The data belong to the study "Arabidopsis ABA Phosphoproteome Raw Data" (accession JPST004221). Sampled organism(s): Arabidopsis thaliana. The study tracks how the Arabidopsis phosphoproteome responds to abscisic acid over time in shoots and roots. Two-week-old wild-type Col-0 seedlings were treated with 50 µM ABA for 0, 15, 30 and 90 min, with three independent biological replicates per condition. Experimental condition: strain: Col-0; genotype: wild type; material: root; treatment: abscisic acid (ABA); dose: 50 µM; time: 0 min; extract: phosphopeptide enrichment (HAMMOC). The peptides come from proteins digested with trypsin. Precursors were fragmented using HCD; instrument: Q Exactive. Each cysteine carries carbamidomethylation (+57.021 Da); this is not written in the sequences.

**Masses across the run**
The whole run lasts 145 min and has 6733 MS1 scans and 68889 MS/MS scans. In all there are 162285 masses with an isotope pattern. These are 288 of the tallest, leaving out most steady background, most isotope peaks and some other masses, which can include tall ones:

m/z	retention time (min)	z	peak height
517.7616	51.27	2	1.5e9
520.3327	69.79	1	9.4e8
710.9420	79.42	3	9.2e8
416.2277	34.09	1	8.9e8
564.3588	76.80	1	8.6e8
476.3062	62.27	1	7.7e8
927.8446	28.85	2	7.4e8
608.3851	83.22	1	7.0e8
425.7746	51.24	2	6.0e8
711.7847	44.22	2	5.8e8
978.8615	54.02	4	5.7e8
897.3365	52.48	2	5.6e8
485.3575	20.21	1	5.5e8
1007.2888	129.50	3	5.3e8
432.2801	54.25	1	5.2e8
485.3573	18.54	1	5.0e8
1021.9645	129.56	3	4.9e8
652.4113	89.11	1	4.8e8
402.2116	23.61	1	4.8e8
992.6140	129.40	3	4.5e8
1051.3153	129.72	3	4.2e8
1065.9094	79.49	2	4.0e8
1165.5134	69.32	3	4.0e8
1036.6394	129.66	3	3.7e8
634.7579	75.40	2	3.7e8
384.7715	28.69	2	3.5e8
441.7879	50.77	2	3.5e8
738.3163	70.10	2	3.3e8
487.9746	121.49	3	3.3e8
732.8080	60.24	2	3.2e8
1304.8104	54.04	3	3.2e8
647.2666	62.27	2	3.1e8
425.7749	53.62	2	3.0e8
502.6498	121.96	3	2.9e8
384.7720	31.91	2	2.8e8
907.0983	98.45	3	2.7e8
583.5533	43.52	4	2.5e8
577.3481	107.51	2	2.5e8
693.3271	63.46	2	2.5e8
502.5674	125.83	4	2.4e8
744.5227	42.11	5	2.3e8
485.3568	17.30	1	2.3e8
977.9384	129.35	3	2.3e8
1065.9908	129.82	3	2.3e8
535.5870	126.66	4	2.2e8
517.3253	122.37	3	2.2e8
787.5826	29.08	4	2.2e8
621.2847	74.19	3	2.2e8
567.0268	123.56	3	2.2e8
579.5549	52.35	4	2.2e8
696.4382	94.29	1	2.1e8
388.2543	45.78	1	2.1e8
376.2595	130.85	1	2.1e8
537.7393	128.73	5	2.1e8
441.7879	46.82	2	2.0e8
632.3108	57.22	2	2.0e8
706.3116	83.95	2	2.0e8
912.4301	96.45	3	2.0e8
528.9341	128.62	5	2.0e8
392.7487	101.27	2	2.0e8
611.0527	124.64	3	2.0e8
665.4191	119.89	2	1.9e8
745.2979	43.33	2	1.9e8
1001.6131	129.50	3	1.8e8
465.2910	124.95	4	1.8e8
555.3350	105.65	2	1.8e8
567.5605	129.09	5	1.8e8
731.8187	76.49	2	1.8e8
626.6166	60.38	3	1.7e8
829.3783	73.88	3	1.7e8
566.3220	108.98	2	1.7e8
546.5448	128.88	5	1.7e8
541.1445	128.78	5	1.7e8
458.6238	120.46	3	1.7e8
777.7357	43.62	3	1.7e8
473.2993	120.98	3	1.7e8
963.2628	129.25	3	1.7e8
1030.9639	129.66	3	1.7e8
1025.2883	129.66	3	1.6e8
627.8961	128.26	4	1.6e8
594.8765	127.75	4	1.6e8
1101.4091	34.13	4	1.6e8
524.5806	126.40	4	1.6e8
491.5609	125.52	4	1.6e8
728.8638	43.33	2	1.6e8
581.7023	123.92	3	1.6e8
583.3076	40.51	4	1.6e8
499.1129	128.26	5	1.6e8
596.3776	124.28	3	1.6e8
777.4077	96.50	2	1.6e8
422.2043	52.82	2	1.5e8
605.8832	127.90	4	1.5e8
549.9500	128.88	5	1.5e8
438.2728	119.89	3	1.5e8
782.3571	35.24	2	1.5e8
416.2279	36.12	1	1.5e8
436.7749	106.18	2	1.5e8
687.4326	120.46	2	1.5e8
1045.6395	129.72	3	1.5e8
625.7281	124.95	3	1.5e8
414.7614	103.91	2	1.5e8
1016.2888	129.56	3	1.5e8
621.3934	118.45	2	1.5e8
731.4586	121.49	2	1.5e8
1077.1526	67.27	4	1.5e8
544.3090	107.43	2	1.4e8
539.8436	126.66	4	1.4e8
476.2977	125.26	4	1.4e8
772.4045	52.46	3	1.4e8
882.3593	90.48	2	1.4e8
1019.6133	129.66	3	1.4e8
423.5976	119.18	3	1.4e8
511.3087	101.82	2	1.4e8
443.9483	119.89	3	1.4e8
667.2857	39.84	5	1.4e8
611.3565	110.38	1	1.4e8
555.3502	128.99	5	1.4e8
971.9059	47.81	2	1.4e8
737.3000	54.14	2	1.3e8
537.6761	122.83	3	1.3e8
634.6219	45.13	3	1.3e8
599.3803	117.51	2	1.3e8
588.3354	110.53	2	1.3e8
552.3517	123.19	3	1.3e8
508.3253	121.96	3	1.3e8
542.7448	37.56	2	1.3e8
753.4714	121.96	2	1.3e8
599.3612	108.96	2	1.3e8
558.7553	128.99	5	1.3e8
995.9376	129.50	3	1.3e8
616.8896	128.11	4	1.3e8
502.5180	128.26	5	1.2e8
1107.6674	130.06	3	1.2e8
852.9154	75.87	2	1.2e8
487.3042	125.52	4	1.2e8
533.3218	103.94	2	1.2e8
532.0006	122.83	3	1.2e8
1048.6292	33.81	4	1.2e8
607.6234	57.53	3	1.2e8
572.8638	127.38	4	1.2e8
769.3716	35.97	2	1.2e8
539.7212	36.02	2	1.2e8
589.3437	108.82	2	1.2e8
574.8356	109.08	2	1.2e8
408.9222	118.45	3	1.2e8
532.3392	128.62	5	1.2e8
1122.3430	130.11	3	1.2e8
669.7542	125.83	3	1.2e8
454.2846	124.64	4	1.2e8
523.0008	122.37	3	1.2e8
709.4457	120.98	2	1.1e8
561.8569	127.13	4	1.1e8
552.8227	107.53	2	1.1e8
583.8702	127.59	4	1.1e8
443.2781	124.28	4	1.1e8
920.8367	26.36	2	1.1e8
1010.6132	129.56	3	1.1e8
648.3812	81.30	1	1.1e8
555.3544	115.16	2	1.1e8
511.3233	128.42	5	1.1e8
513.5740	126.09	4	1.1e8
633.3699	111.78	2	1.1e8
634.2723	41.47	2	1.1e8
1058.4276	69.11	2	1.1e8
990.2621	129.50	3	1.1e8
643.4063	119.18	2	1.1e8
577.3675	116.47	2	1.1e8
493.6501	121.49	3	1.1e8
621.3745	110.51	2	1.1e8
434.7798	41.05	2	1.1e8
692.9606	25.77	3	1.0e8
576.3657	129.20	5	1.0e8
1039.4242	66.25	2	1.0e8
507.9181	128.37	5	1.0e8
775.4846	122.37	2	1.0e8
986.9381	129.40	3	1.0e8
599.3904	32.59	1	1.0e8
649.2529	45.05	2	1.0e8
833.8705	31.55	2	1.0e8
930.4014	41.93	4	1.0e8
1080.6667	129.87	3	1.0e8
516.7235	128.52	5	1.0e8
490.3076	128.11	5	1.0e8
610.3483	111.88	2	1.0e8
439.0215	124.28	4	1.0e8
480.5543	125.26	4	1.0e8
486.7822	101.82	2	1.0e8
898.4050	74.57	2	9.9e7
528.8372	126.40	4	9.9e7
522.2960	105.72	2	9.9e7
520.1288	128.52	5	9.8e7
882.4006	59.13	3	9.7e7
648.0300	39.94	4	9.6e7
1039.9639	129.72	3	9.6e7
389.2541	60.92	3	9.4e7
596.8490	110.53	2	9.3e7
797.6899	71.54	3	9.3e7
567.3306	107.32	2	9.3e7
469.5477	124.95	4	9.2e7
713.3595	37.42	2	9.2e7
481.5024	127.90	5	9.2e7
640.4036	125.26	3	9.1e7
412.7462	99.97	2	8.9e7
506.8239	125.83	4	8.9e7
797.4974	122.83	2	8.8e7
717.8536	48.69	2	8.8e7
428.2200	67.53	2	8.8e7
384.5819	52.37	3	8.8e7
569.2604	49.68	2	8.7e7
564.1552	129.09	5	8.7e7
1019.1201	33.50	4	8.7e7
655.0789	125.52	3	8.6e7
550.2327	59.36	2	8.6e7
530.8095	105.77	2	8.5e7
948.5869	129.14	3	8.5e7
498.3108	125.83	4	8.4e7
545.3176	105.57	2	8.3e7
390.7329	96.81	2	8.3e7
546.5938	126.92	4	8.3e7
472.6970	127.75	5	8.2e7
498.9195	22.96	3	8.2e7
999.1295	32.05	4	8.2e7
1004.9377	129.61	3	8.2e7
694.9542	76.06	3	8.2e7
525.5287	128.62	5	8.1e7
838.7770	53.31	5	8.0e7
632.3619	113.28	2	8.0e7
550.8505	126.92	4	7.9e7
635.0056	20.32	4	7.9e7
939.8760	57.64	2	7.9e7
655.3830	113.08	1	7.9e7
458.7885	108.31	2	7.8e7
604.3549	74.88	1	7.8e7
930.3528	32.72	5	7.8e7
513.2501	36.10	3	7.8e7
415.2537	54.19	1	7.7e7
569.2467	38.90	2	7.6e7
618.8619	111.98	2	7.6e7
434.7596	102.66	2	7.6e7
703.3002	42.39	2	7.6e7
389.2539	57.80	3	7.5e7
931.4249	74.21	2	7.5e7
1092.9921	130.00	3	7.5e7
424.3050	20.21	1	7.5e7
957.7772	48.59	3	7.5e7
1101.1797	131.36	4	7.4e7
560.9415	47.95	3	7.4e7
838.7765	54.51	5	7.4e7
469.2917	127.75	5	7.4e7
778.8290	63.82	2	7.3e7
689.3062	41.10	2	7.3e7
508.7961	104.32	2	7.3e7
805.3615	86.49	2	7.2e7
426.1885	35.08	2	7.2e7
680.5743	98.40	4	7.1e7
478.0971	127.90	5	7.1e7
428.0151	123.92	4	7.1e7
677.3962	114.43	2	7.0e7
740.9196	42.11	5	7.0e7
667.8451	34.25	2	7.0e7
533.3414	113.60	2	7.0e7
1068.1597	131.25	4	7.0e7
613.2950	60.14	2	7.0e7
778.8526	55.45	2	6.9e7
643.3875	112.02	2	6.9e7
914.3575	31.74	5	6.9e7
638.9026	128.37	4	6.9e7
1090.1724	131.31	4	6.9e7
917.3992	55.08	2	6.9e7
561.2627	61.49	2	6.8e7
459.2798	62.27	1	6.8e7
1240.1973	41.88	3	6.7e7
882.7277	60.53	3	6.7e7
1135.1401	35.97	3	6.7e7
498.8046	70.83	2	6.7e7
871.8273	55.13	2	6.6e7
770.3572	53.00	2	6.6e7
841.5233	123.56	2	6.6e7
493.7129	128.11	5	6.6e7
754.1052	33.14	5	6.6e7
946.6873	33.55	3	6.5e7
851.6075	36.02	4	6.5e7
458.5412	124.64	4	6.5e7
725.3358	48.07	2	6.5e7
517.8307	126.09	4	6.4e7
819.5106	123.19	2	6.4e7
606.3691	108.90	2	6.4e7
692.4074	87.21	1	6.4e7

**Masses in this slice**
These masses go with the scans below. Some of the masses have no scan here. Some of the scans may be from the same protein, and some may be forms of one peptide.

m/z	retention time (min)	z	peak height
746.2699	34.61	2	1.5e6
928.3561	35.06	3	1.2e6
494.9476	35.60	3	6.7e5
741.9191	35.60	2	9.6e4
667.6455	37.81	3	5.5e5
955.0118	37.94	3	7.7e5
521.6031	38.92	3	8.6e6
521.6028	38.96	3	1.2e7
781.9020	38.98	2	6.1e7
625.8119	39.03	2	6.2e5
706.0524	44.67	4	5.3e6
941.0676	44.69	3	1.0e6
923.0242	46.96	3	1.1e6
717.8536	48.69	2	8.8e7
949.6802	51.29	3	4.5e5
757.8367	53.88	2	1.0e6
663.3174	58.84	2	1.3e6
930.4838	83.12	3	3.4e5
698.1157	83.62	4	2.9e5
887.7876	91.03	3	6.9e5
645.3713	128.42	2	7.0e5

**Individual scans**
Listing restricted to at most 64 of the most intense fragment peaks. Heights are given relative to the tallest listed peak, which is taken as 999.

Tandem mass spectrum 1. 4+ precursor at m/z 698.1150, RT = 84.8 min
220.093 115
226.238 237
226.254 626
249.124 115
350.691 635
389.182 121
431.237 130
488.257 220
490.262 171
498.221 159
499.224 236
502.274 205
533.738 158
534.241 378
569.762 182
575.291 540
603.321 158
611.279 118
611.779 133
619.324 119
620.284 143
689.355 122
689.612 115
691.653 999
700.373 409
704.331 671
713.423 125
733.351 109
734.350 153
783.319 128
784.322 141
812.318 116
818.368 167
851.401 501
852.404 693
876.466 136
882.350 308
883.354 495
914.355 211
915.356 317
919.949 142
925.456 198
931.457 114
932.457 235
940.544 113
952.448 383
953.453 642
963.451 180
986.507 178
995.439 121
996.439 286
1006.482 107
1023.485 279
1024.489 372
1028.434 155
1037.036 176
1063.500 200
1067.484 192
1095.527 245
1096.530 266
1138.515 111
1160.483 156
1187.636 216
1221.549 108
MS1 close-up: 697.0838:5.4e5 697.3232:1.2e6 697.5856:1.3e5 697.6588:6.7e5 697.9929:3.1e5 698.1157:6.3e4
Sequence: KSPTVVTVQPSSPRFPIST[Phospho]PTAGAQR
ID confidence: 20%
Not ruled out: KSPTVVTVQPSS[Phospho]PRFPISTPTAGAQR - 20%; KSPTVVTVQPSSPRFPIS[Phospho]TPTAGAQR - 10%; KSPTVVTVQPS[Phospho]SPRFPISTPTAGAQR - 5%
Marked peaks under the best match:
350.691,y7++
431.237,y4
502.274,y5
603.321,y6
700.373,y7
713.423,b7
876.466,y17-H3PO4++
925.456,y17++
940.544,b9
1063.500,y10-H2O

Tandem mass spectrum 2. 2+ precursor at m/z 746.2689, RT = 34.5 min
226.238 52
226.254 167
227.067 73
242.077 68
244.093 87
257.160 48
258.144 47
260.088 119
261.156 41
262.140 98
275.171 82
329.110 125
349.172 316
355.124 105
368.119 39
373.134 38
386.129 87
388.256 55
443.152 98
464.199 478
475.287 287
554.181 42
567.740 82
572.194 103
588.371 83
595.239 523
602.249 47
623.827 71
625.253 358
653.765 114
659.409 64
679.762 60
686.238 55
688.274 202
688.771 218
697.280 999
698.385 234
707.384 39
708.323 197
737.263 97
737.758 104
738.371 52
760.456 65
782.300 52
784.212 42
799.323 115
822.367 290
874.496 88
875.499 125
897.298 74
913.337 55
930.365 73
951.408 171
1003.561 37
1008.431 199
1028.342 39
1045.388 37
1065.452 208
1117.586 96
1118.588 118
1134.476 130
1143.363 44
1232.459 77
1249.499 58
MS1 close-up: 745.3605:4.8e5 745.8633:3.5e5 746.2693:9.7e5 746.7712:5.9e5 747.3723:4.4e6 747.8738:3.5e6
Sequence: SGDS[Phospho]GGENLMDSDK
ID confidence: 99%
Not ruled out: none close
Marked peaks:
242.077,b3-H2O
244.093,internal-EN
260.088,b3
262.140,y2
329.110,b4-H3PO4
349.172,y3
386.129,b5-H3PO4
443.152,b6-H3PO4
464.199,y4
567.740,y11-H3PO4++
572.194,b7-H3PO4
595.239,y5
625.253,y12-H3PO4++
653.765,y13-H3PO4++
686.238,b8-H3PO4
697.280,precursor-H3PO4++
708.323,y6
737.263,precursor-H2O++
737.758,precursor-NH3++
784.212,b8
799.323,b9-H3PO4
822.367,y7
897.298,b9
930.365,b10-H3PO4
951.408,y8
1008.431,y9
1028.342,b10
1045.388,b11-H3PO4
1065.452,y10
1134.476,y11-H3PO4
1143.363,b11
1232.459,y11
1249.499,y12-H3PO4

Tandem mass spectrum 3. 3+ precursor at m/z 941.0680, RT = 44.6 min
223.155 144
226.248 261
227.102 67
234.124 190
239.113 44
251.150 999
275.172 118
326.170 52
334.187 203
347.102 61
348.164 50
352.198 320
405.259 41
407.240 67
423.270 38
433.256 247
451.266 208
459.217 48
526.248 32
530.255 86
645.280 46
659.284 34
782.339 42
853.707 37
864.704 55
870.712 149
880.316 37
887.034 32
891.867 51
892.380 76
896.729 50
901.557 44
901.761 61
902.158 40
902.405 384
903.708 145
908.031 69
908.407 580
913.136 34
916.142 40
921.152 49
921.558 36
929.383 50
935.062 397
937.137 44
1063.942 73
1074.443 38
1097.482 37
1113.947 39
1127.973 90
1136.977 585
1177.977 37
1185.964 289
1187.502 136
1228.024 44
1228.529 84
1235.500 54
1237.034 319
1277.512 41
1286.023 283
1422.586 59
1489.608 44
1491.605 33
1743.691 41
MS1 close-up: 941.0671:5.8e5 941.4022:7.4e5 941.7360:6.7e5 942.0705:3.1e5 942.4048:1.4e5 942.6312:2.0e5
Sequence: LHTVPEVAEEEGDKDEYHDAS[Phospho]DKQ
ID confidence: 90%
Not ruled out: none close
Marked peaks:
223.155,a2
227.102,internal-PE
239.113,internal-HT
251.150,b2
275.172,y2
326.170,internal-VPE
334.187,b3-H2O
352.198,b3
423.270,a4
433.256,b4-H2O
451.266,b4
459.217,y4-H3PO4
526.248,internal-PEVAE
530.255,y5-H3PO4
645.280,y6-H3PO4
659.284,y11-H3PO4++
782.339,y7-H3PO4
880.316,y7
908.407,precursor-H3PO4+++
935.062,precursor-H2O+++
1074.443,y9-H3PO4
1097.482,b19++
1136.977,y20-H3PO4++
1185.964,y20++
1235.500,y21++
1237.034,y22-H3PO4++
1277.512,y22-NH3++
1286.023,y22++
1489.608,y13-H3PO4

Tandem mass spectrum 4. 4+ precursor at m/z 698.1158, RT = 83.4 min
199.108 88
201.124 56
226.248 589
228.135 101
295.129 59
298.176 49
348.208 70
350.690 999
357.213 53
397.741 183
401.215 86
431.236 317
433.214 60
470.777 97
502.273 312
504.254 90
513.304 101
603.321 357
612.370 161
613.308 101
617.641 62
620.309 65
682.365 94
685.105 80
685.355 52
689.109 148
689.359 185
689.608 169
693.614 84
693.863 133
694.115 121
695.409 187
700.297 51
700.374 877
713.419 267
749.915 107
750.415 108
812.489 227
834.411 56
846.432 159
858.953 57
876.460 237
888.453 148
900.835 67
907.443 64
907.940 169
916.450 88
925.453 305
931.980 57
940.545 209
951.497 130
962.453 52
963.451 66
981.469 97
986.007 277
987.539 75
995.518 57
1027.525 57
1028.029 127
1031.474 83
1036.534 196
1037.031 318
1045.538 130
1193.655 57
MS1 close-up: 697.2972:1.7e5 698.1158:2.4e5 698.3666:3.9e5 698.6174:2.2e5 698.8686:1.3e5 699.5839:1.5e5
Sequence: KSPTVVTVQPSS[Phospho]PRFPISTPTAGAQR
ID confidence: 80%
Not ruled out: KSPTVVTVQPS[Phospho]SPRFPISTPTAGAQR - 15%
Marked peaks under the best match:
199.108,b2-NH3
201.124,internal-TV
228.135,internal-VQ
298.176,b6-NH3++
348.208,b7-H2O++
350.690,y7++
357.213,b7++
397.741,b8-H2O++
401.215,y8++
431.236,y4
470.777,b9++
502.273,y5
513.304,b5
603.321,y6
612.370,b6
682.365,y7-H2O
693.614,precursor-H2O++++
693.863,precursor-NH3++++
694.115,precursor-NH3++++ isotope
695.409,b7-H2O
700.374,y7
713.419,b7
749.915,y14++
750.415,y14++ isotope
812.489,b8
846.432,b15++
876.460,y17-H3PO4++
888.453,y9
916.450,y17-H2O++
925.453,y17++
940.545,b9
951.497,b17++
986.007,b18-H2O++
1036.534,b19-H2O++
1037.031,b19-NH3++
1045.538,b19++
1193.655,b12-H3PO4

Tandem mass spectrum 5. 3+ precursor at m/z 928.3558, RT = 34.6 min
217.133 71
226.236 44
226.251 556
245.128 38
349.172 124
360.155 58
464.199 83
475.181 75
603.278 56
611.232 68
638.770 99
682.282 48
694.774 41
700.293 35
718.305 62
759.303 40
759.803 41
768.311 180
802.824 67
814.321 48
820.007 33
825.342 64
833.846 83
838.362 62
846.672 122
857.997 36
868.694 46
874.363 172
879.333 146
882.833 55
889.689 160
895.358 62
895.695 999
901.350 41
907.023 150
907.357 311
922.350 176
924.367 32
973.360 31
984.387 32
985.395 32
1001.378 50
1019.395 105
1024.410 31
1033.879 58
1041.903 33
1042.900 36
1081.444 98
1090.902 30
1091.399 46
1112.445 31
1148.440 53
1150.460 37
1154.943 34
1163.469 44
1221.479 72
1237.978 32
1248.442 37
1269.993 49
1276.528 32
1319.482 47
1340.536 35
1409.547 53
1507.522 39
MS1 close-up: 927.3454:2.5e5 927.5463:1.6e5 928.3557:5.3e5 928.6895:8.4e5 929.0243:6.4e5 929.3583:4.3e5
Sequence: FPDDKDGEDEKSGDS[Phospho]GGENLM[Oxidation]DSDK
ID confidence: 95%
Not ruled out: none close
Marked peaks:
217.133,a2
245.128,b2
349.172,y3
360.155,b3
464.199,y4
475.181,b4
603.278,b5
611.232,y5
638.770,b11++
682.282,b12++
700.293,b6-H2O
718.305,b6
759.303,b14-H2O++
759.803,b14-NH3++
768.311,b14++
802.824,b15-H3PO4++
833.846,y16-H3PO4++
838.362,y7
879.333,y24+++
882.833,y16++
895.695,precursor-H3PO4+++
907.023,precursor-CH4SO+++
907.357,precursor-CH4SO+++ isotope
922.350,precursor-H2O+++
924.367,b18-H3PO4++
973.360,b18++
984.387,y19-H3PO4++
1001.378,b9-H2O
1019.395,b9
1041.903,y20-H3PO4++
1081.444,y10
1090.902,y20++
1091.399,y20++ isotope
1148.440,b10
1150.460,y11-H3PO4
1154.943,y21++
1163.469,y22-H3PO4++
1248.442,y11
1276.528,b11
1409.547,y14-H3PO4
1507.522,y14

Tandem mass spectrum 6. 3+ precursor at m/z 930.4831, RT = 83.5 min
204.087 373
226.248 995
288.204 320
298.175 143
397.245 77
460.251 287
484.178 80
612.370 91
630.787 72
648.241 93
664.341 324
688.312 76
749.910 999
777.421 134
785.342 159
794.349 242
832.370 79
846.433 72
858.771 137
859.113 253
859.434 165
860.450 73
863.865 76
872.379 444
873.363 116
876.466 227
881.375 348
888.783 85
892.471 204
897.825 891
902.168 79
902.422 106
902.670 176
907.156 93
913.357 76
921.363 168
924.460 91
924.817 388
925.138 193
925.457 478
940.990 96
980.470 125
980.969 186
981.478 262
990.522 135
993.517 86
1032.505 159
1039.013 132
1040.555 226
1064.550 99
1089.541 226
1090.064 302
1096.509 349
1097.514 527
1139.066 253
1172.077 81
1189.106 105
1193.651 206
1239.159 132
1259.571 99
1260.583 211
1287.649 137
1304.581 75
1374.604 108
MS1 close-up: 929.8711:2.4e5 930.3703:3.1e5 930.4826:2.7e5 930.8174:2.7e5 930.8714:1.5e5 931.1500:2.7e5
Sequence: KSPTVVTVQPSS[Phospho]PRFPISTPTAGAQR
ID confidence: 85%
Not ruled out: none close
Marked peaks:
298.175,b6-NH3++
397.245,internal-PTVV
612.370,b6
749.910,y14++
846.433,b15++
858.771,y24+++
876.466,y17-H3PO4++
897.825,precursor-H3PO4+++
924.817,precursor-NH3+++
925.457,y17++
980.470,y18-H2O++
980.969,y18-NH3++
981.478,y18-NH3++ isotope
1039.013,y19++
1040.555,y20-H3PO4++
1089.541,y20++
1090.064,y21-H3PO4++
1139.066,y21++
1193.651,b12-H3PO4
1287.649,y24++

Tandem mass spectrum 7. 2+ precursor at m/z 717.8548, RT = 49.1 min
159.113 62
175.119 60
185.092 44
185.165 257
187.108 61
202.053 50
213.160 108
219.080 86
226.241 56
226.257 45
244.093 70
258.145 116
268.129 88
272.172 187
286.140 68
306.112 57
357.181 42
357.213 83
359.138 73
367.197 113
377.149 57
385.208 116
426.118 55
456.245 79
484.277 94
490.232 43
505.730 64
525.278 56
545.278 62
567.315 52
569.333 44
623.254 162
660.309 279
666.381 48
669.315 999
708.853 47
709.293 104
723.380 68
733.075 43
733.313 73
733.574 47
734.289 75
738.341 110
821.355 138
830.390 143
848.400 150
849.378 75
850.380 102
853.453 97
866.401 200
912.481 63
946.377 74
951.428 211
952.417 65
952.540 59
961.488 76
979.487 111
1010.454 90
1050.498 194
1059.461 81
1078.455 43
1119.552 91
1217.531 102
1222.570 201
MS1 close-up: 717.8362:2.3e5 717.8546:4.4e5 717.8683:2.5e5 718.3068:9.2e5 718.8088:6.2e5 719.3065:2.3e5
Sequence: SPTVVTVQPSS[Phospho]PR
ID confidence: 90%
Not ruled out: SPTVVTVQPS[Phospho]SPR - 10%
Marked peaks under the best match:
175.119,y1
185.092,b2
258.145,a3
268.129,b3-H2O
272.172,y2
286.140,b3
357.213,a4
367.197,b4-H2O
385.208,b4
484.277,b5
525.278,y5-H3PO4
567.315,b6-H2O
623.254,y5
666.381,b7-H2O
708.853,precursor-H2O++
734.289,y6-NH3
850.380,y7
853.453,y8-H3PO4
951.428,y8
1050.498,y9

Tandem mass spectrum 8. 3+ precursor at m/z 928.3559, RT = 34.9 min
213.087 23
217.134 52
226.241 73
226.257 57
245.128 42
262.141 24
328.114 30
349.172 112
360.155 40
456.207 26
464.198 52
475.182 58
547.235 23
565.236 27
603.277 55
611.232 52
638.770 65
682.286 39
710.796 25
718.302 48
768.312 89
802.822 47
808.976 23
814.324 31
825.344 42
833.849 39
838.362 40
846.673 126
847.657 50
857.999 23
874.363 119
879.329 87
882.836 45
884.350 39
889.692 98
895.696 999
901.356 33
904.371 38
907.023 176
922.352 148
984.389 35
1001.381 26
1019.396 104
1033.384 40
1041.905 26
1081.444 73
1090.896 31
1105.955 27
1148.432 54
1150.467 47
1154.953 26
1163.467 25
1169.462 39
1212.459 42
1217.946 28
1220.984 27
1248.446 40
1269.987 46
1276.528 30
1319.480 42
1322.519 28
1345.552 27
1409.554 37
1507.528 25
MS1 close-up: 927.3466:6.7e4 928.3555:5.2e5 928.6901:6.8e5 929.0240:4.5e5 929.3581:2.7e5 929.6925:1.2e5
Same precursor as scan 5 and at about the same time. The peaks in common include scan 5's y7, y10, y11, y14, y16++, y20++, y21++ and y24+++.
Sequence: FPDDKDGEDEKSGDS[Phospho]GGENLM[Oxidation]DSDK
ID confidence: 99%
Not ruled out: none close
Marked peaks:
213.087,internal-PD
217.134,a2
245.128,b2
262.141,y2
328.114,internal-PDD
349.172,y3
360.155,b3
456.207,internal-PDDK
464.198,y4
475.182,b4
547.235,y5-CH4SO
603.277,b5
611.232,y5
638.770,b11++
682.286,b12++
710.796,b13++
718.302,b6
768.312,b14++
802.822,b15-H3PO4++
833.849,y16-H3PO4++
838.362,y7
879.329,y24+++
882.836,y16++
895.696,precursor-H3PO4+++
904.371,b8
907.023,precursor-CH4SO+++
922.352,precursor-H2O+++
984.389,y19-H3PO4++
1001.381,b9-H2O
1019.396,b9
1033.384,y19++
1041.905,y20-H3PO4++
1081.444,y10
1090.896,y20++
1105.955,y21-H3PO4++
1148.432,b10
1150.467,y11-H3PO4
1154.953,y21++
1163.467,y22-H3PO4++
1212.459,y22++
1217.946,b22++
1220.984,y23-H3PO4++
1248.446,y11
1276.528,b11
1322.519,y13-H3PO4
1345.552,b12-H2O
1409.554,y14-H3PO4
1507.528,y14

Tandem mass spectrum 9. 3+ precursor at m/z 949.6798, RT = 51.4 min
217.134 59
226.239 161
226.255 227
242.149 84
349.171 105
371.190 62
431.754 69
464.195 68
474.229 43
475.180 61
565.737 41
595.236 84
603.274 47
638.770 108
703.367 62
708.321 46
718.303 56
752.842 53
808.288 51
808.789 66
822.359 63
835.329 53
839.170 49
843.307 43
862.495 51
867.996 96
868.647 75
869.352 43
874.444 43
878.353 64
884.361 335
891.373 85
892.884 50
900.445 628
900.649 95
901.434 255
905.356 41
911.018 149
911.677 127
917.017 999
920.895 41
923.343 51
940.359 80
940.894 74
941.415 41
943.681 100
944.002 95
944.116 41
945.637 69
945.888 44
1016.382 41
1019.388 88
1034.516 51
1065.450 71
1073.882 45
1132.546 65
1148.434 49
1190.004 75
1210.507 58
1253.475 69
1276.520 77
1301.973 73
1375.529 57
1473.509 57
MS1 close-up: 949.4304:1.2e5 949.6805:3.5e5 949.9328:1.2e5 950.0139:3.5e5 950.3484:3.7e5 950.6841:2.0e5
Against scan 8, this peptide measures about 63.97 Da heavier. Shared peaks include that scan's b5, b6, b9, b10, b11, b11++, y3 and y4. Moved by the same mass, divided by the ion's charge: scan 8's y24+++ to 900.649.
Sequence: FPDDKDGEDEKS[Phospho]GDS[Phospho]GGENLMDSDK
ID confidence: 99%
Not ruled out: none close
Marked peaks:
217.134,a2
349.171,y3
464.195,y4
475.180,b4
595.236,y5
603.274,b5
638.770,b11++
708.321,y6
718.303,b6
808.288,b14++
808.789,b14++ isotope
822.359,y7
900.649,y24+++
917.017,precursor-H3PO4+++
923.343,y17-H3PO4++
943.681,precursor-H2O+++
944.002,precursor-NH3+++
1016.382,y19-H3PO4++
1019.388,b9
1065.450,y10
1073.882,y20-H3PO4++
1148.434,b10
1276.520,b11
1473.509,y14-H3PO4

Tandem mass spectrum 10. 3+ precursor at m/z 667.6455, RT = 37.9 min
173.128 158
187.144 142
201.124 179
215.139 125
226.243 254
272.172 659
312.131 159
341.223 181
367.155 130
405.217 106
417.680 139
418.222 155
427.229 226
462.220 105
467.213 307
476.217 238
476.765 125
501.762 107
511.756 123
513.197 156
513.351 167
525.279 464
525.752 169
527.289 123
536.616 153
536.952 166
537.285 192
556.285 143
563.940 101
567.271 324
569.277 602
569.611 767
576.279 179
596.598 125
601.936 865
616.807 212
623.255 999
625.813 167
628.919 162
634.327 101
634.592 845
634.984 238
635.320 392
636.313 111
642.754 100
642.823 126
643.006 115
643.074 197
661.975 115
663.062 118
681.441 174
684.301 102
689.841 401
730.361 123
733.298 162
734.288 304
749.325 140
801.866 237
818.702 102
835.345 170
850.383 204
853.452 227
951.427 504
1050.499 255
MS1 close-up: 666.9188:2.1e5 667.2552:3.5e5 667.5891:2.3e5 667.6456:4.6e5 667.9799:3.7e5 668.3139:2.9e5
Sequence: SDRKS[Phospho]PTVVTVQPSS[Phospho]PR
ID confidence: 45%
Not ruled out: S[Phospho]DRKSPTVVTVQPSS[Phospho]PR - 25%; SDRKSPT[Phospho]VVTVQPSS[Phospho]PR - 15%
Marked peaks under the best match:
173.128,internal-TV-CO
201.124,internal-TV
272.172,y2
312.131,y5++
367.155,b6-H2O++
417.680,b7-H2O++
427.229,b8-H3PO4++
467.213,b8-H2O++
476.217,b8++
476.765,b9-H3PO4++
525.279,y5-H3PO4
525.752,b9++
527.289,b10-H3PO4++
556.285,b5-H3PO4
567.271,b10-H2O++
576.279,b10++
616.807,b11-H2O++
623.255,y5
625.813,b11++
634.984,precursor-H3PO4+++
635.320,precursor-H3PO4+++ isotope
661.975,precursor-NH3+++
689.841,b12++
733.298,b6-H2O
734.288,b6-NH3
749.325,y13-NH3++
850.383,y7
853.452,b8-H3PO4
951.427,b8
1050.499,b9

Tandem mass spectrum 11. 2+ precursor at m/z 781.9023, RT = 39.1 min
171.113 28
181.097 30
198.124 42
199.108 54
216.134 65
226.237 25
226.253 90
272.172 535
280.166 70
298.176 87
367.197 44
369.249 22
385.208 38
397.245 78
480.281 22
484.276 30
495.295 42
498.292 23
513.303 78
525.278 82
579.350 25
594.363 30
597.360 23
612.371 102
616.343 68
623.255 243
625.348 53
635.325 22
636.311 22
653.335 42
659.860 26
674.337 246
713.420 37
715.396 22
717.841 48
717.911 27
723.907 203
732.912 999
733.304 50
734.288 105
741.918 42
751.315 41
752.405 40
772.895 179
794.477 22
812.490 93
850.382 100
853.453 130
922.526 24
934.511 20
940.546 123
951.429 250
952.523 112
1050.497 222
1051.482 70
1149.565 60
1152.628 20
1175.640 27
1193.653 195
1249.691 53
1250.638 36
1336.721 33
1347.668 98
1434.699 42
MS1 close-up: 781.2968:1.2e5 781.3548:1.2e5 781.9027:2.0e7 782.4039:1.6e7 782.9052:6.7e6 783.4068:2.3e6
Against scan 7, this peptide measures about 128.10 Da heavier. Shared peaks include that scan's y2, y5, y7, y8 and y9. Shifted by that mass: scan 7's b4 to 513.303 (b5 here), b5 to 612.371 (b6 here).
Sequence: KSPTVVTVQPSS[Phospho]PR
ID confidence: 95%
Not ruled out: none close
Marked peaks:
198.124,b2-H2O
199.108,b2-NH3
216.134,b2
272.172,y2
280.166,internal-PTV-H2O
298.176,internal-PTV
385.208,internal-SPTV
397.245,internal-PTVV
495.295,b5-H2O
498.292,internal-PTVVT
513.303,b5
525.278,y5-H3PO4
594.363,b6-H2O
597.360,internal-PTVVTV
612.371,b6
623.255,y5
625.348,y12-H3PO4++
653.335,y6-H3PO4
674.337,y12++
713.420,b7
732.912,precursor-H3PO4++
733.304,y6-H2O
734.288,y6-NH3
751.315,y6
752.405,y7-H3PO4
772.895,precursor-H2O++
794.477,b8-H2O
812.490,b8
850.382,y7
853.453,y8-H3PO4
940.546,b9
951.429,y8
952.523,y9-H3PO4
1050.497,y9
1149.565,y10
1152.628,y11-H3PO4
1193.653,b12-H3PO4
1249.691,y12-H3PO4
1336.721,y13-H3PO4
1347.668,y12
1434.699,y13

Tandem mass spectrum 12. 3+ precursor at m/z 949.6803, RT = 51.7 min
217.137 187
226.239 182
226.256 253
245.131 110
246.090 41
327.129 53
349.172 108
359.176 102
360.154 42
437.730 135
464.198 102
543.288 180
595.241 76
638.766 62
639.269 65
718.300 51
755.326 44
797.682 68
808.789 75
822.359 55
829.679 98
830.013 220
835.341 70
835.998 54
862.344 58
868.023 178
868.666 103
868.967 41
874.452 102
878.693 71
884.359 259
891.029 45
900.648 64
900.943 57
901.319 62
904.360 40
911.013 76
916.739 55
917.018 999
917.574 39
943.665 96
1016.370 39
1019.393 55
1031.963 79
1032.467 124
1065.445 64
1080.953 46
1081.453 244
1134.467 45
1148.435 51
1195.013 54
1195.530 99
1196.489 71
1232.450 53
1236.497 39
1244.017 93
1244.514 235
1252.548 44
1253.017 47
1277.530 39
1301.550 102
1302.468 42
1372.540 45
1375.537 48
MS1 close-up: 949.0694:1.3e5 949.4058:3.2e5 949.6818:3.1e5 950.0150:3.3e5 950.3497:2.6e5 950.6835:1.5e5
Same precursor as scan 9 and at about the same time. Shared peaks include scan 9's b10, b11++, y3, y4, y5, y7, y10 and y24+++.
Sequence: FPDDKDGEDEKS[Phospho]GDS[Phospho]GGENLMDSDK
ID confidence: 99%
Not ruled out: none close
Marked peaks:
217.137,a2
245.131,b2
349.172,y3
359.176,internal-NLM
360.154,b3
464.198,y4
595.241,y5
638.766,b11++
639.269,b11++ isotope
718.300,b6
822.359,y7
900.648,y24+++
904.360,b8
917.018,precursor-H3PO4+++
943.665,precursor-H2O+++
1016.370,y19-H3PO4++
1019.393,b9
1065.445,y10
1134.467,y11-H3PO4
1148.435,b10
1232.450,y11

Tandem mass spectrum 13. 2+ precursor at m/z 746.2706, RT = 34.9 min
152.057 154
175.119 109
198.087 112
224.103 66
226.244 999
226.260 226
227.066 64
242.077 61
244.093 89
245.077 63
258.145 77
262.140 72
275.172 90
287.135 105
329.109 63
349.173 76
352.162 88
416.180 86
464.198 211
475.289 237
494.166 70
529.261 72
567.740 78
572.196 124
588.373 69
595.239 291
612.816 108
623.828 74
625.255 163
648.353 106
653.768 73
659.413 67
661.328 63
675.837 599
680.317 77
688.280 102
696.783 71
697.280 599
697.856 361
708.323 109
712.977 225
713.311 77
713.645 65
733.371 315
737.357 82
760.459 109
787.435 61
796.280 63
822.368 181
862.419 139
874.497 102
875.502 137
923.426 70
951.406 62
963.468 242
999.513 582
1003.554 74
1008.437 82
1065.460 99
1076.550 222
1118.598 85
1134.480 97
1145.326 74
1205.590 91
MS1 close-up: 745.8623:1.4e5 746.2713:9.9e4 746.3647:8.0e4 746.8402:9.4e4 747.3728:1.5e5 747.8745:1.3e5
Same precursor as scan 2 and at about the same time. Shared peaks include scan 2's y3, y4, y5, y6, y7, y8, y9 and y10.
Sequence: SGDS[Phospho]GGENLMDSDK
ID confidence: 98%
Not ruled out: none close
Marked peaks:
242.077,b3-H2O
244.093,internal-GGE
262.140,y2
329.109,b4-H3PO4
349.173,y3
464.198,y4
567.740,y11-H3PO4++
572.196,b7-H3PO4
595.239,y5
625.255,y12-H3PO4++
653.768,y13-H3PO4++
697.280,precursor-H3PO4++
708.323,y6
822.368,y7
951.406,y8
1008.437,y9
1065.460,y10
1134.480,y11-H3PO4

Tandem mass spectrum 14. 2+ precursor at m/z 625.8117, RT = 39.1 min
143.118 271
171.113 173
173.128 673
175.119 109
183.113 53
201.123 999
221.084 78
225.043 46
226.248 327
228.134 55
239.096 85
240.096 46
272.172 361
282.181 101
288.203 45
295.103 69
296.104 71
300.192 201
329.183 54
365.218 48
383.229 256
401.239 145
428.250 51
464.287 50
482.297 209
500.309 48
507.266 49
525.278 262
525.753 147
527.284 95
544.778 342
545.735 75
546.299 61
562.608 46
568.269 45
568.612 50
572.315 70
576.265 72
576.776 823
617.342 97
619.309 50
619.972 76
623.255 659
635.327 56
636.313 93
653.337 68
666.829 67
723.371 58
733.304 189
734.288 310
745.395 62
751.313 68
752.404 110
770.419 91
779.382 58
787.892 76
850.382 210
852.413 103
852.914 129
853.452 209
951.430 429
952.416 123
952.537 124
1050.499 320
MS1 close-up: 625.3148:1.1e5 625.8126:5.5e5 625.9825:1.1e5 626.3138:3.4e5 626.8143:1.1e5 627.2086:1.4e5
Against scan 7, the neutral mass is about 184.09 Da lighter. The peaks in common include that scan's y1, y2, y5, y7, y8 and y9. Shifted by that mass: scan 7's b4 to 201.123 (b2 here), b5 to 300.192 (b3 here).
Sequence: TVVTVQPSS[Phospho]PR
ID confidence: 95%
Not ruled out: TVVTVQPS[Phospho]SPR - 5%
Marked peaks under the best match:
173.128,a2
175.119,y1
183.113,b2-H2O
201.123,b2
228.134,internal-VQ
272.172,y2
282.181,b3-H2O
300.192,b3
329.183,internal-TVQ
383.229,b4-H2O
401.239,b4
428.250,internal-VTVQ
482.297,b5-H2O
500.309,b5
525.278,y5-H3PO4
525.753,y9++
623.255,y5
653.337,y6-H3PO4
733.304,y6-H2O
734.288,y6-NH3
751.313,y6
752.404,y7-H3PO4
850.382,y7
853.452,y8-H3PO4
951.430,y8
1050.499,y9

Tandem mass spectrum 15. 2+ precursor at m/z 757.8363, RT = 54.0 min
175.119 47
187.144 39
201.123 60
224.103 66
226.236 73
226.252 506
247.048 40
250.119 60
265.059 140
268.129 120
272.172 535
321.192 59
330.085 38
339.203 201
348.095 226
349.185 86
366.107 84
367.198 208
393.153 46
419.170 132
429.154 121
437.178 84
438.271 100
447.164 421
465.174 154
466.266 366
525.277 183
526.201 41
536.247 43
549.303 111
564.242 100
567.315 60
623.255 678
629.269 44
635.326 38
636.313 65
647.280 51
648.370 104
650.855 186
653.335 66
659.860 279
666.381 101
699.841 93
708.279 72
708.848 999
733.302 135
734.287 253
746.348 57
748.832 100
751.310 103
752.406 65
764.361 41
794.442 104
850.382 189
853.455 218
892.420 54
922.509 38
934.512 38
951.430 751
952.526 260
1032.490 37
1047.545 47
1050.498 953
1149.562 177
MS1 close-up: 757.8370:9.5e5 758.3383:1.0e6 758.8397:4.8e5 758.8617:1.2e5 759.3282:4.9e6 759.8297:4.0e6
Relative to scan 7, this peptide measures about 79.96 Da heavier. Shared peaks include that scan's y1, y2, y5, y7, y8 and y9. Moved by the same mass: that scan's b2 to 265.059, b3 to 366.107, b4 to 465.174, b5 to 564.242.
Sequence: S[Phospho]PTVVTVQPSS[Phospho]PR
ID confidence: 85%
Not ruled out: S[Phospho]PTVVTVQPS[Phospho]SPR - 10%
Marked peaks under the best match:
175.119,y1
201.123,internal-TV
247.048,b2-H2O
265.059,b2
268.129,b3-H3PO4
272.172,y2
348.095,b3-H2O
366.107,b3
367.198,b4-H3PO4
437.178,a4
447.164,b4-H2O
465.174,b4
466.266,b5-H3PO4
525.277,y5-H3PO4
526.201,y4
536.247,a5
564.242,b5
567.315,b6-H3PO4
623.255,y5
647.280,b6-H2O
653.335,y6-H3PO4
666.381,b7-H3PO4
708.848,precursor-H3PO4++
733.302,y6-H2O
734.287,y6-NH3
746.348,b7-H2O
748.832,precursor-H2O++
751.310,y6
752.406,y7-H3PO4
764.361,b7
794.442,b8-H3PO4
850.382,y7
853.455,y8-H3PO4
892.420,b8
951.430,y8
952.526,y9-H3PO4
1032.490,y9-H2O
1050.498,y9
1149.562,y10

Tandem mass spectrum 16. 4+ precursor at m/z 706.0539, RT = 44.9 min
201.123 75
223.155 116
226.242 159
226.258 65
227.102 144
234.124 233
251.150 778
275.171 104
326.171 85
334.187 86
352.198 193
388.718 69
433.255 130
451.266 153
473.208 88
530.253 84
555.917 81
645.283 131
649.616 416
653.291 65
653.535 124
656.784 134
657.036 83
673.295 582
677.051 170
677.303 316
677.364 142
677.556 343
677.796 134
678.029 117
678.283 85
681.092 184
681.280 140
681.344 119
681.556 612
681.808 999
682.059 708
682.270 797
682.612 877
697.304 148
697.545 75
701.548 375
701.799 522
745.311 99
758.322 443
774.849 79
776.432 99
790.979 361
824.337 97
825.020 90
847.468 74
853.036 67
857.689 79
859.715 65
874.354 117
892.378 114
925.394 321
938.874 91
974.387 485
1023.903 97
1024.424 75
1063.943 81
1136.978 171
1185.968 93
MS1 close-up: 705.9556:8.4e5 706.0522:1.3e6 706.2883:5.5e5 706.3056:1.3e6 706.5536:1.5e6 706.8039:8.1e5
Same neutral mass as scan 3, at another charge and at about the same time. Shared peaks include scan 3's b2, b3, b4, y2 and y20++.
Sequence: LHTVPEVAEEEGDKDEYHDAS[Phospho]DKQ
ID confidence: 99%
Not ruled out: none close
Marked peaks:
223.155,a2
251.150,b2
275.171,y2
326.171,internal-VPE
334.187,b3-H2O
352.198,b3
388.718,b7++
433.255,b4-H2O
451.266,b4
473.208,y8-H3PO4++
530.253,y5-H3PO4
645.283,y6-H3PO4
677.364,b6
681.556,precursor-H3PO4++++
681.808,precursor-H3PO4++++ isotope
682.059,precursor-H3PO4++++ 2nd isotope
701.548,precursor-H2O++++
701.799,precursor-NH3++++
745.311,y13-H3PO4++
776.432,b7
790.979,y20+++
847.468,b8
857.689,y22+++
874.354,y15-H3PO4++
892.378,b23+++
938.874,y16-H3PO4++
974.387,y17-H3PO4++
1136.978,y20-H3PO4++
1185.968,y20++

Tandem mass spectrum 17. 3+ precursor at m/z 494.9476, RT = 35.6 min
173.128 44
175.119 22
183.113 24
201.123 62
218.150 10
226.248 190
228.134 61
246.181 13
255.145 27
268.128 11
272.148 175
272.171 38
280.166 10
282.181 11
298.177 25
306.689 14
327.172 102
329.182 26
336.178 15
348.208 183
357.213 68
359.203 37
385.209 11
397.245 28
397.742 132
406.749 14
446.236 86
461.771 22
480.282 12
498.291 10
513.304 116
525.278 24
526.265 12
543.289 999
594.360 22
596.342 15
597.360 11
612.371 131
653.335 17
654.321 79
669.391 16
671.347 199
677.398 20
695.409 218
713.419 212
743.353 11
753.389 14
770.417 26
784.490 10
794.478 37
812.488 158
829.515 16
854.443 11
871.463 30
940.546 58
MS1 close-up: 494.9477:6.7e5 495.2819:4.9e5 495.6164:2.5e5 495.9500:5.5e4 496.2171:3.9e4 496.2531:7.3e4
Compared with scan 11, the neutral mass is about 79.97 Da lighter. Shared peaks include that scan's b5, b6, b7, b8, b9 and y2. Moved by the same mass: scan 11's y5 to 543.289, y6 to 671.347, y7 to 770.417, y8 to 871.463.
Sequence: KSPTVVTVQPSSPR
ID confidence: 99%
Not ruled out: none close
Marked peaks:
173.128,internal-TV-CO
175.119,y1
183.113,internal-TV-H2O
201.123,internal-TV
228.134,internal-VQ
255.145,y2-NH3
272.148,y5++
272.171,y2
298.177,b6-NH3++
306.689,b6++
327.172,y6-H2O++
329.182,internal-TVQ
336.178,y6++
348.208,b7-H2O++
357.213,b7++
359.203,y3
385.209,internal-SPTV
397.245,internal-PTVV
397.742,b8-H2O++
406.749,b8++
446.236,y4
461.771,b9-H2O++
498.291,internal-PTVVT
513.304,b5
525.278,y5-H2O
526.265,y5-NH3
543.289,y5
594.360,b6-H2O
597.360,internal-PTVVTV
612.371,b6
653.335,y6-H2O
654.321,y6-NH3
671.347,y6
695.409,b7-H2O
713.419,b7
753.389,y7-NH3
770.417,y7
784.490,a8
794.478,b8-H2O
812.488,b8
854.443,y8-NH3
871.463,y8
940.546,b9

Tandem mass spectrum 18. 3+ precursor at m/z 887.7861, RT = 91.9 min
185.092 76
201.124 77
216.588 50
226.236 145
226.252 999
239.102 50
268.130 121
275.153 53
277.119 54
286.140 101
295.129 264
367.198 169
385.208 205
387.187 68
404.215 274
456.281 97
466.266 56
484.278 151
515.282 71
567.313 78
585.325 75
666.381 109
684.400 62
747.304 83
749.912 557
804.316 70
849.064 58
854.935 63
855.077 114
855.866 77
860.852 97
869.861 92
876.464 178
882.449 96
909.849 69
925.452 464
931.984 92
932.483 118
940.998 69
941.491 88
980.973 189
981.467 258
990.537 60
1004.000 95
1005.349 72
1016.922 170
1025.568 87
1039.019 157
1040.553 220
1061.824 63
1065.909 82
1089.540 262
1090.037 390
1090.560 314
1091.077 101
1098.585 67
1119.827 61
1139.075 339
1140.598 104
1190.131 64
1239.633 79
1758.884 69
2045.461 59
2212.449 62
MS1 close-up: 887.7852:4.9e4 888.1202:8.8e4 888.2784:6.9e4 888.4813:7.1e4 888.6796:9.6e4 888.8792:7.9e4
Against scan 6, the neutral mass is about 128.09 Da lighter. Recurring here: that scan's y14++, y17++, y19++, y20++ and y21++. Moved by the same mass: that scan's b6 to 484.278 (b5 here).
Sequence: SPTVVTVQPSS[Phospho]PRFPISTPTAGAQR
ID confidence: 85%
Not ruled out: none close
Marked peaks:
185.092,b2
201.124,internal-TV
268.130,b3-H2O
286.140,b3
367.198,b4-H2O
385.208,b4
387.187,internal-STPT
456.281,a5
466.266,b5-H2O
484.278,b5
567.313,b6-H2O
585.325,b6
666.381,b7-H2O
684.400,b7
749.912,y14++
876.464,y17-H3PO4++
925.452,y17++
980.973,y18-NH3++
981.467,y18-NH3++ isotope
1039.019,y19++
1040.553,y20-H3PO4++
1089.540,y20++
1090.037,y20++ isotope
1098.585,y11
1139.075,y21++

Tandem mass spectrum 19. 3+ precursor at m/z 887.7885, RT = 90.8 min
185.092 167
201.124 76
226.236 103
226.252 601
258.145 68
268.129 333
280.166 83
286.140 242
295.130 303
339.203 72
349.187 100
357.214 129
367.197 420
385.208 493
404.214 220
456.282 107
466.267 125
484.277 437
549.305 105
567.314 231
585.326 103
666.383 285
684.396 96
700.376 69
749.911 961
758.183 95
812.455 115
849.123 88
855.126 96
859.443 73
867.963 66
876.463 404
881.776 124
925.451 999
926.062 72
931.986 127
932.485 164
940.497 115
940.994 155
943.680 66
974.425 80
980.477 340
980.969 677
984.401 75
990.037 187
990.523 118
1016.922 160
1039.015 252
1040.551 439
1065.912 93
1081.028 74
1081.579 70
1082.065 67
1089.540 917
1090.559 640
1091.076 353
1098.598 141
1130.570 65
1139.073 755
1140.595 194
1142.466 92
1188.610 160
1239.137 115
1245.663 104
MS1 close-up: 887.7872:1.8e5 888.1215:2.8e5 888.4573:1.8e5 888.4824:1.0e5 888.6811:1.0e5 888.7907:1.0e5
Same precursor as scan 18. The peaks in common include scan 18's b6, b7, y11, y14++, y17++, y19++, y20++ and y21++.
Sequence: SPTVVTVQPSS[Phospho]PRFPISTPTAGAQR
ID confidence: 80%
Not ruled out: SPTVVTVQPS[Phospho]SPRFPISTPTAGAQR - 10%
Marked peaks under the best match:
185.092,b2
201.124,internal-TV
258.145,a3
268.129,b3-H2O
286.140,b3
357.214,a4
367.197,b4-H2O
385.208,b4
456.282,a5
466.267,b5-H2O
484.277,b5
567.314,b6-H2O
585.326,b6
666.383,b7-H2O
684.396,b7
700.376,y7
749.911,y14++
812.455,b8
855.126,precursor-H3PO4+++
876.463,y17-H3PO4++
881.776,precursor-H2O+++
925.451,y17++
940.497,y18-H3PO4++
940.994,y18-H3PO4++ isotope
980.477,y18-H2O++
980.969,y18-NH3++
990.037,y19-H3PO4++
1039.015,y19++
1040.551,y20-H3PO4++
1081.028,y20-NH3++
1089.540,y20++
1098.598,y11
1130.570,y21-NH3++
1139.073,y21++
1188.610,y22++
1239.137,y23++
1245.663,y12

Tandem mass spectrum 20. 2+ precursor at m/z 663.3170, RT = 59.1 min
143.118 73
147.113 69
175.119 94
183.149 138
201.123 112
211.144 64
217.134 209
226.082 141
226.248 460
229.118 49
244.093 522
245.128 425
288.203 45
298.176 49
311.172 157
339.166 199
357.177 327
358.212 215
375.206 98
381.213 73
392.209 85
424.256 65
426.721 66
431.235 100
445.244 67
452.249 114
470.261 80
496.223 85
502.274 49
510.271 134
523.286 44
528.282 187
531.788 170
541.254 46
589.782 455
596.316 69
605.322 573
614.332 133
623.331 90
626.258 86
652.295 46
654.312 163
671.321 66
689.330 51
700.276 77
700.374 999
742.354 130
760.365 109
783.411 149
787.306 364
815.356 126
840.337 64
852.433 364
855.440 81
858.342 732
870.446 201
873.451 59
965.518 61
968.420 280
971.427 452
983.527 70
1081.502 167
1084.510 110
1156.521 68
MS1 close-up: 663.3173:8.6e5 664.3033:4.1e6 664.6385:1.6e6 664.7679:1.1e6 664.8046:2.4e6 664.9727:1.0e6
Sequence: FPIST[Phospho]PTAGAQR
ID confidence: 99%
Not ruled out: none close
Marked peaks:
175.119,y1
217.134,a2
245.128,b2
298.176,internal-PIS
358.212,b3
392.209,y8-H3PO4++
431.235,y4
445.244,b4
502.274,y5
528.282,b5-H3PO4
541.254,y10++
589.782,y11++
614.332,precursor-H3PO4++
626.258,b5
654.312,precursor-H2O++
700.374,y7
783.411,y8-H3PO4
870.446,y9-H3PO4
968.420,y9
983.527,y10-H3PO4
1081.502,y10

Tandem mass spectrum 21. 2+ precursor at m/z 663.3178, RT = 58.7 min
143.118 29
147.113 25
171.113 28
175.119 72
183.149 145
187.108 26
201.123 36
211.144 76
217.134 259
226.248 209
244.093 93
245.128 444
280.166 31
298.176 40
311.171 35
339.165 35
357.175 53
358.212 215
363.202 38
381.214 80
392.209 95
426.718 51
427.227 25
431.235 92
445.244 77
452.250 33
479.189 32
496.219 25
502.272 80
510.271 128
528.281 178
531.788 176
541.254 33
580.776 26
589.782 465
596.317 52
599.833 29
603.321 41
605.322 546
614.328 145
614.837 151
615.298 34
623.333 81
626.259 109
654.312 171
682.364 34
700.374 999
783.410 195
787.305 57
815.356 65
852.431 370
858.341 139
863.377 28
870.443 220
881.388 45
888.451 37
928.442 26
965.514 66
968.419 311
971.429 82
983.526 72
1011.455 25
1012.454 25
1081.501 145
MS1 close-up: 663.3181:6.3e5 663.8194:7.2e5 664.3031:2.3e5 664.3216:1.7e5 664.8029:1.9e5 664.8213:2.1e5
Same precursor as scan 20 and at about the same time. The peaks in common include scan 20's y1, y4, y5, y7, y9, y10, y10++ and y11++.
Sequence: FPIST[Phospho]PTAGAQR
ID confidence: 99%
Not ruled out: none close
Marked peaks:
175.119,y1
183.149,internal-PI-CO
201.123,internal-IS
211.144,internal-PI
217.134,a2
245.128,b2
280.166,internal-PIS-H2O
298.176,internal-PIS
358.212,b3
392.209,y8-H3PO4++
431.235,y4
445.244,b4
479.189,internal-PIST[Phospho]
502.272,y5
528.281,b5-H3PO4
541.254,y10++
580.776,y11-H2O++
589.782,y11++
603.321,y6
614.328,precursor-H3PO4++
626.259,b5
654.312,precursor-H2O++
682.364,y7-H2O
700.374,y7
783.410,y8-H3PO4
863.377,y8-H2O
870.443,y9-H3PO4
881.388,y8
968.419,y9
983.526,y10-H3PO4
1081.501,y10

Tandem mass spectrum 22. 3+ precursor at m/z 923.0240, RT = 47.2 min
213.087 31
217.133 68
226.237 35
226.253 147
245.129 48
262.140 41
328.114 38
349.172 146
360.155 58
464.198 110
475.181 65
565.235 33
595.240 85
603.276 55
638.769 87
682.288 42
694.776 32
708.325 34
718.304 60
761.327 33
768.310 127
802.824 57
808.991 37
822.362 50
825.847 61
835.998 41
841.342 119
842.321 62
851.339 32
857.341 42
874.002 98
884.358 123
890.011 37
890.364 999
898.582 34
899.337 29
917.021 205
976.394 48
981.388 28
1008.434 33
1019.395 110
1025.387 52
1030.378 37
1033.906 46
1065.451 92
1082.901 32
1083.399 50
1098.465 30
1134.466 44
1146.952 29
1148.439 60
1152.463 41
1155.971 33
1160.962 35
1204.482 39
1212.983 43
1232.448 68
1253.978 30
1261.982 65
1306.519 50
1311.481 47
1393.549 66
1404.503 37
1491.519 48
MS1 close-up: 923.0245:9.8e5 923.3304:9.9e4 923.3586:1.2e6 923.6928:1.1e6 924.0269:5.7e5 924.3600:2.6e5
Relative to scan 9, the neutral mass is about 79.97 Da lighter. The peaks in common include scan 9's b10, b11++, y3, y4, y5, y6, y7 and y10. Moved by the same mass, divided by the ion's charge: scan 9's b14++ to 768.310, y24+++ to 874.002.
Sequence: FPDDKDGEDEKSGDS[Phospho]GGENLMDSDK
ID confidence: 99%
Not ruled out: none close
Marked peaks:
213.087,internal-PD
217.133,a2
245.129,b2
262.140,y2
328.114,internal-PDD
349.172,y3
360.155,b3
464.198,y4
475.181,b4
595.240,y5
603.276,b5
638.769,b11++
682.288,b12++
708.325,y6
718.304,b6
761.327,y15-H3PO4++
768.310,b14++
802.824,b15-H3PO4++
822.362,y7
825.847,y16-H3PO4++
874.002,y24+++
890.364,precursor-H3PO4+++
917.021,precursor-H2O+++
976.394,y19-H3PO4++
981.388,b19-H3PO4++
1008.434,y9
1019.395,b9
1025.387,y19++
1030.378,b19++
1033.906,y20-H3PO4++
1065.451,y10
1082.901,y20++
1083.399,y20++ isotope
1134.466,y11-H3PO4
1146.952,y21++
1148.439,b10
1160.962,b22-H3PO4++
1204.482,b23-H3PO4++
1212.983,y23-H3PO4++
1232.448,y11
1261.982,y23++
1306.519,y13-H3PO4
1393.549,y14-H3PO4
1404.503,y13
1491.519,y14

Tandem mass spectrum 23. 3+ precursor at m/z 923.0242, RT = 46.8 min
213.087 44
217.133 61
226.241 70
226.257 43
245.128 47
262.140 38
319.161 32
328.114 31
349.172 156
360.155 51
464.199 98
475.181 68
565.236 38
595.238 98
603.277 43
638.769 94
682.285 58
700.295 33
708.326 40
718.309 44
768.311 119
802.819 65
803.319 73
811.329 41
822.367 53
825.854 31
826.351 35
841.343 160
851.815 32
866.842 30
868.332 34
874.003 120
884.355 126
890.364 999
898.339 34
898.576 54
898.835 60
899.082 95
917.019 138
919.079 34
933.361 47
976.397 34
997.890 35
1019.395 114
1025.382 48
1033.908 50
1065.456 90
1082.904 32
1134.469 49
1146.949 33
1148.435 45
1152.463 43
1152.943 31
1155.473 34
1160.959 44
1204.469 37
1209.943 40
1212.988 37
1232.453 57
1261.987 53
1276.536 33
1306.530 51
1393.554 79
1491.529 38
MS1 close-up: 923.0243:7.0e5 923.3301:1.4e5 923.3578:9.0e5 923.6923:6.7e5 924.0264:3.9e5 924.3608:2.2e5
The same precursor as scan 22 and at about the same time. Shared peaks include scan 22's y10, y11, y14, y19++, y20++, y21++, y23++ and y24+++.
Sequence: FPDDKDGEDEKSGDS[Phospho]GGENLMDSDK
ID confidence: 99%
Not ruled out: none close
Marked peaks:
213.087,internal-PD
217.133,a2
245.128,b2
262.140,y2
328.114,internal-PDD
349.172,y3
360.155,b3
464.199,y4
475.181,b4
595.238,y5
603.277,b5
638.769,b11++
682.285,b12++
700.295,b6-H2O
708.326,y6
718.309,b6
768.311,b14++
802.819,b15-H3PO4++
803.319,b15-H3PO4++ isotope
822.367,y7
825.854,y16-H3PO4++
826.351,y16-H3PO4++ isotope
851.815,b15++
874.003,y24+++
890.364,precursor-H3PO4+++
917.019,precursor-H2O+++
976.397,y19-H3PO4++
1019.395,b9
1025.382,y19++
1033.908,y20-H3PO4++
1065.456,y10
1082.904,y20++
1134.469,y11-H3PO4
1146.949,y21++
1148.435,b10
1155.473,y22-H3PO4++
1160.959,b22-H3PO4++
1204.469,y22++
1209.943,b22++
1212.988,y23-H3PO4++
1232.453,y11
1261.987,y23++
1276.536,b11
1306.530,y13-H3PO4
1393.554,y14-H3PO4
1491.529,y14

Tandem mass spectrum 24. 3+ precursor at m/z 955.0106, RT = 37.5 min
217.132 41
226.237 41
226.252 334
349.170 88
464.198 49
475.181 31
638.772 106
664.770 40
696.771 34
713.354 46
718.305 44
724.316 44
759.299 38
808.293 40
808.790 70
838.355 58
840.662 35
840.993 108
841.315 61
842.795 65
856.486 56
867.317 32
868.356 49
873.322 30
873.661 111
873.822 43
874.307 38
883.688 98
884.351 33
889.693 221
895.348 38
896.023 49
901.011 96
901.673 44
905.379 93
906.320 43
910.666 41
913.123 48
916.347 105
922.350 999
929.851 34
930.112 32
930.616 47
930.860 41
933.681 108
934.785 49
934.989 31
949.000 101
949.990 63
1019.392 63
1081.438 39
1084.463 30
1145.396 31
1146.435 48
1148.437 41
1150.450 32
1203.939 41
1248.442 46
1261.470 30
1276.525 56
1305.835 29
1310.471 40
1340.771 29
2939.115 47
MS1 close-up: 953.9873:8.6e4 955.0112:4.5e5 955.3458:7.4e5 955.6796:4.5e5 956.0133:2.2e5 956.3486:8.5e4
Relative to scan 8, this peptide measures about 79.96 Da heavier. The peaks in common include scan 8's b10, b11, b11++, y3, y4, y7, y10 and y11. Shifted by that mass, divided by the ion's charge: scan 8's b14++ to 808.293.
Sequence: FPDDKDGEDEKS[Phospho]GDS[Phospho]GGENLM[Oxidation]DSDK
ID confidence: 90%
Not ruled out: none close
Marked peaks:
217.132,a2
349.170,y3
464.198,y4
475.181,b4
638.772,b11++
718.305,b6
724.316,y6
759.299,b14-H3PO4++
808.293,b14++
808.790,b14++ isotope
838.355,y7
842.795,b15-H3PO4++
873.822,y16-H3PO4++
922.350,precursor-H3PO4+++
933.681,precursor-CH4SO+++
949.000,precursor-H2O+++
1019.392,b9
1081.438,y10
1148.437,b10
1248.442,y11
1276.525,b11

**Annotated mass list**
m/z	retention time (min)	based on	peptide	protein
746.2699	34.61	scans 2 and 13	SGDS[Phospho]GGENLMDSDK	hypothetical protein (A0A7G2DQ29)
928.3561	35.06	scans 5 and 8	FPDDKDGEDEKSGDS[Phospho]GGENLM[Oxidation]DSDK	hypothetical protein (A0A7G2DQ29)
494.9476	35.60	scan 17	KSPTVVTVQPSSPR	hypothetical protein (A0A7G2DQ29)
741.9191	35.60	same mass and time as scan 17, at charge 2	KSPTVVTVQPSSPR	hypothetical protein (A0A7G2DQ29)
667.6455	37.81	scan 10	SDRKS[Phospho]PTVVTVQPSS[Phospho]PR (site uncertain)	hypothetical protein (A0A7G2DQ29)
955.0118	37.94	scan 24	FPDDKDGEDEKS[Phospho]GDS[Phospho]GGENLM[Oxidation]DSDK	hypothetical protein (A0A7G2DQ29)
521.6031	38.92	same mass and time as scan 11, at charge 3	KSPTVVTVQPSS[Phospho]PR	hypothetical protein (A0A7G2DQ29)
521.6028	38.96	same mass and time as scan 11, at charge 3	KSPTVVTVQPSS[Phospho]PR	hypothetical protein (A0A7G2DQ29)
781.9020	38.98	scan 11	KSPTVVTVQPSS[Phospho]PR	hypothetical protein (A0A7G2DQ29)
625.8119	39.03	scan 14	TVVTVQPSS[Phospho]PR (site uncertain)	hypothetical protein (A0A7G2DQ29)
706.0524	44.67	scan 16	LHTVPEVAEEEGDKDEYHDAS[Phospho]DKQ	hypothetical protein (A0A7G2DQ29)
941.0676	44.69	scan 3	LHTVPEVAEEEGDKDEYHDAS[Phospho]DKQ	hypothetical protein (A0A7G2DQ29)
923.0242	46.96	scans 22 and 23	FPDDKDGEDEKSGDS[Phospho]GGENLMDSDK	hypothetical protein (A0A7G2DQ29)
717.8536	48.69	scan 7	SPTVVTVQPSS[Phospho]PR (site uncertain)	hypothetical protein (A0A7G2DQ29)
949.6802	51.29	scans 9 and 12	FPDDKDGEDEKS[Phospho]GDS[Phospho]GGENLMDSDK	hypothetical protein (A0A7G2DQ29)
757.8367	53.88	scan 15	S[Phospho]PTVVTVQPSS[Phospho]PR (site uncertain)	hypothetical protein (A0A7G2DQ29)
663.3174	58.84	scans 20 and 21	FPIST[Phospho]PTAGAQR	hypothetical protein (A0A7G2DQ29)
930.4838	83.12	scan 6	KSPTVVTVQPSS[Phospho]PRFPISTPTAGAQR	hypothetical protein (A0A7G2DQ29)
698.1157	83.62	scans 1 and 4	KSPTVVTVQPSS[Phospho]PRFPISTPTAGAQR (site uncertain)	hypothetical protein (A0A7G2DQ29)
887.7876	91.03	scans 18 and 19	SPTVVTVQPSS[Phospho]PRFPISTPTAGAQR	hypothetical protein (A0A7G2DQ29)
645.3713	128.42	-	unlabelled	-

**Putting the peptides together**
- Scans 2, 3, 4, 5, 6, 7, 8, 9, 10, 11, 12, 13, 14, 15, 16, 17, 18, 19, 20, 21, 22, 23 and 24: 10 peptides of hypothetical protein (AT9943_LOCUS960, A0A7G2DQ29). These scans cover residues 326-354 and 510-558 of its 558 residues. Scan 1 may belong here too.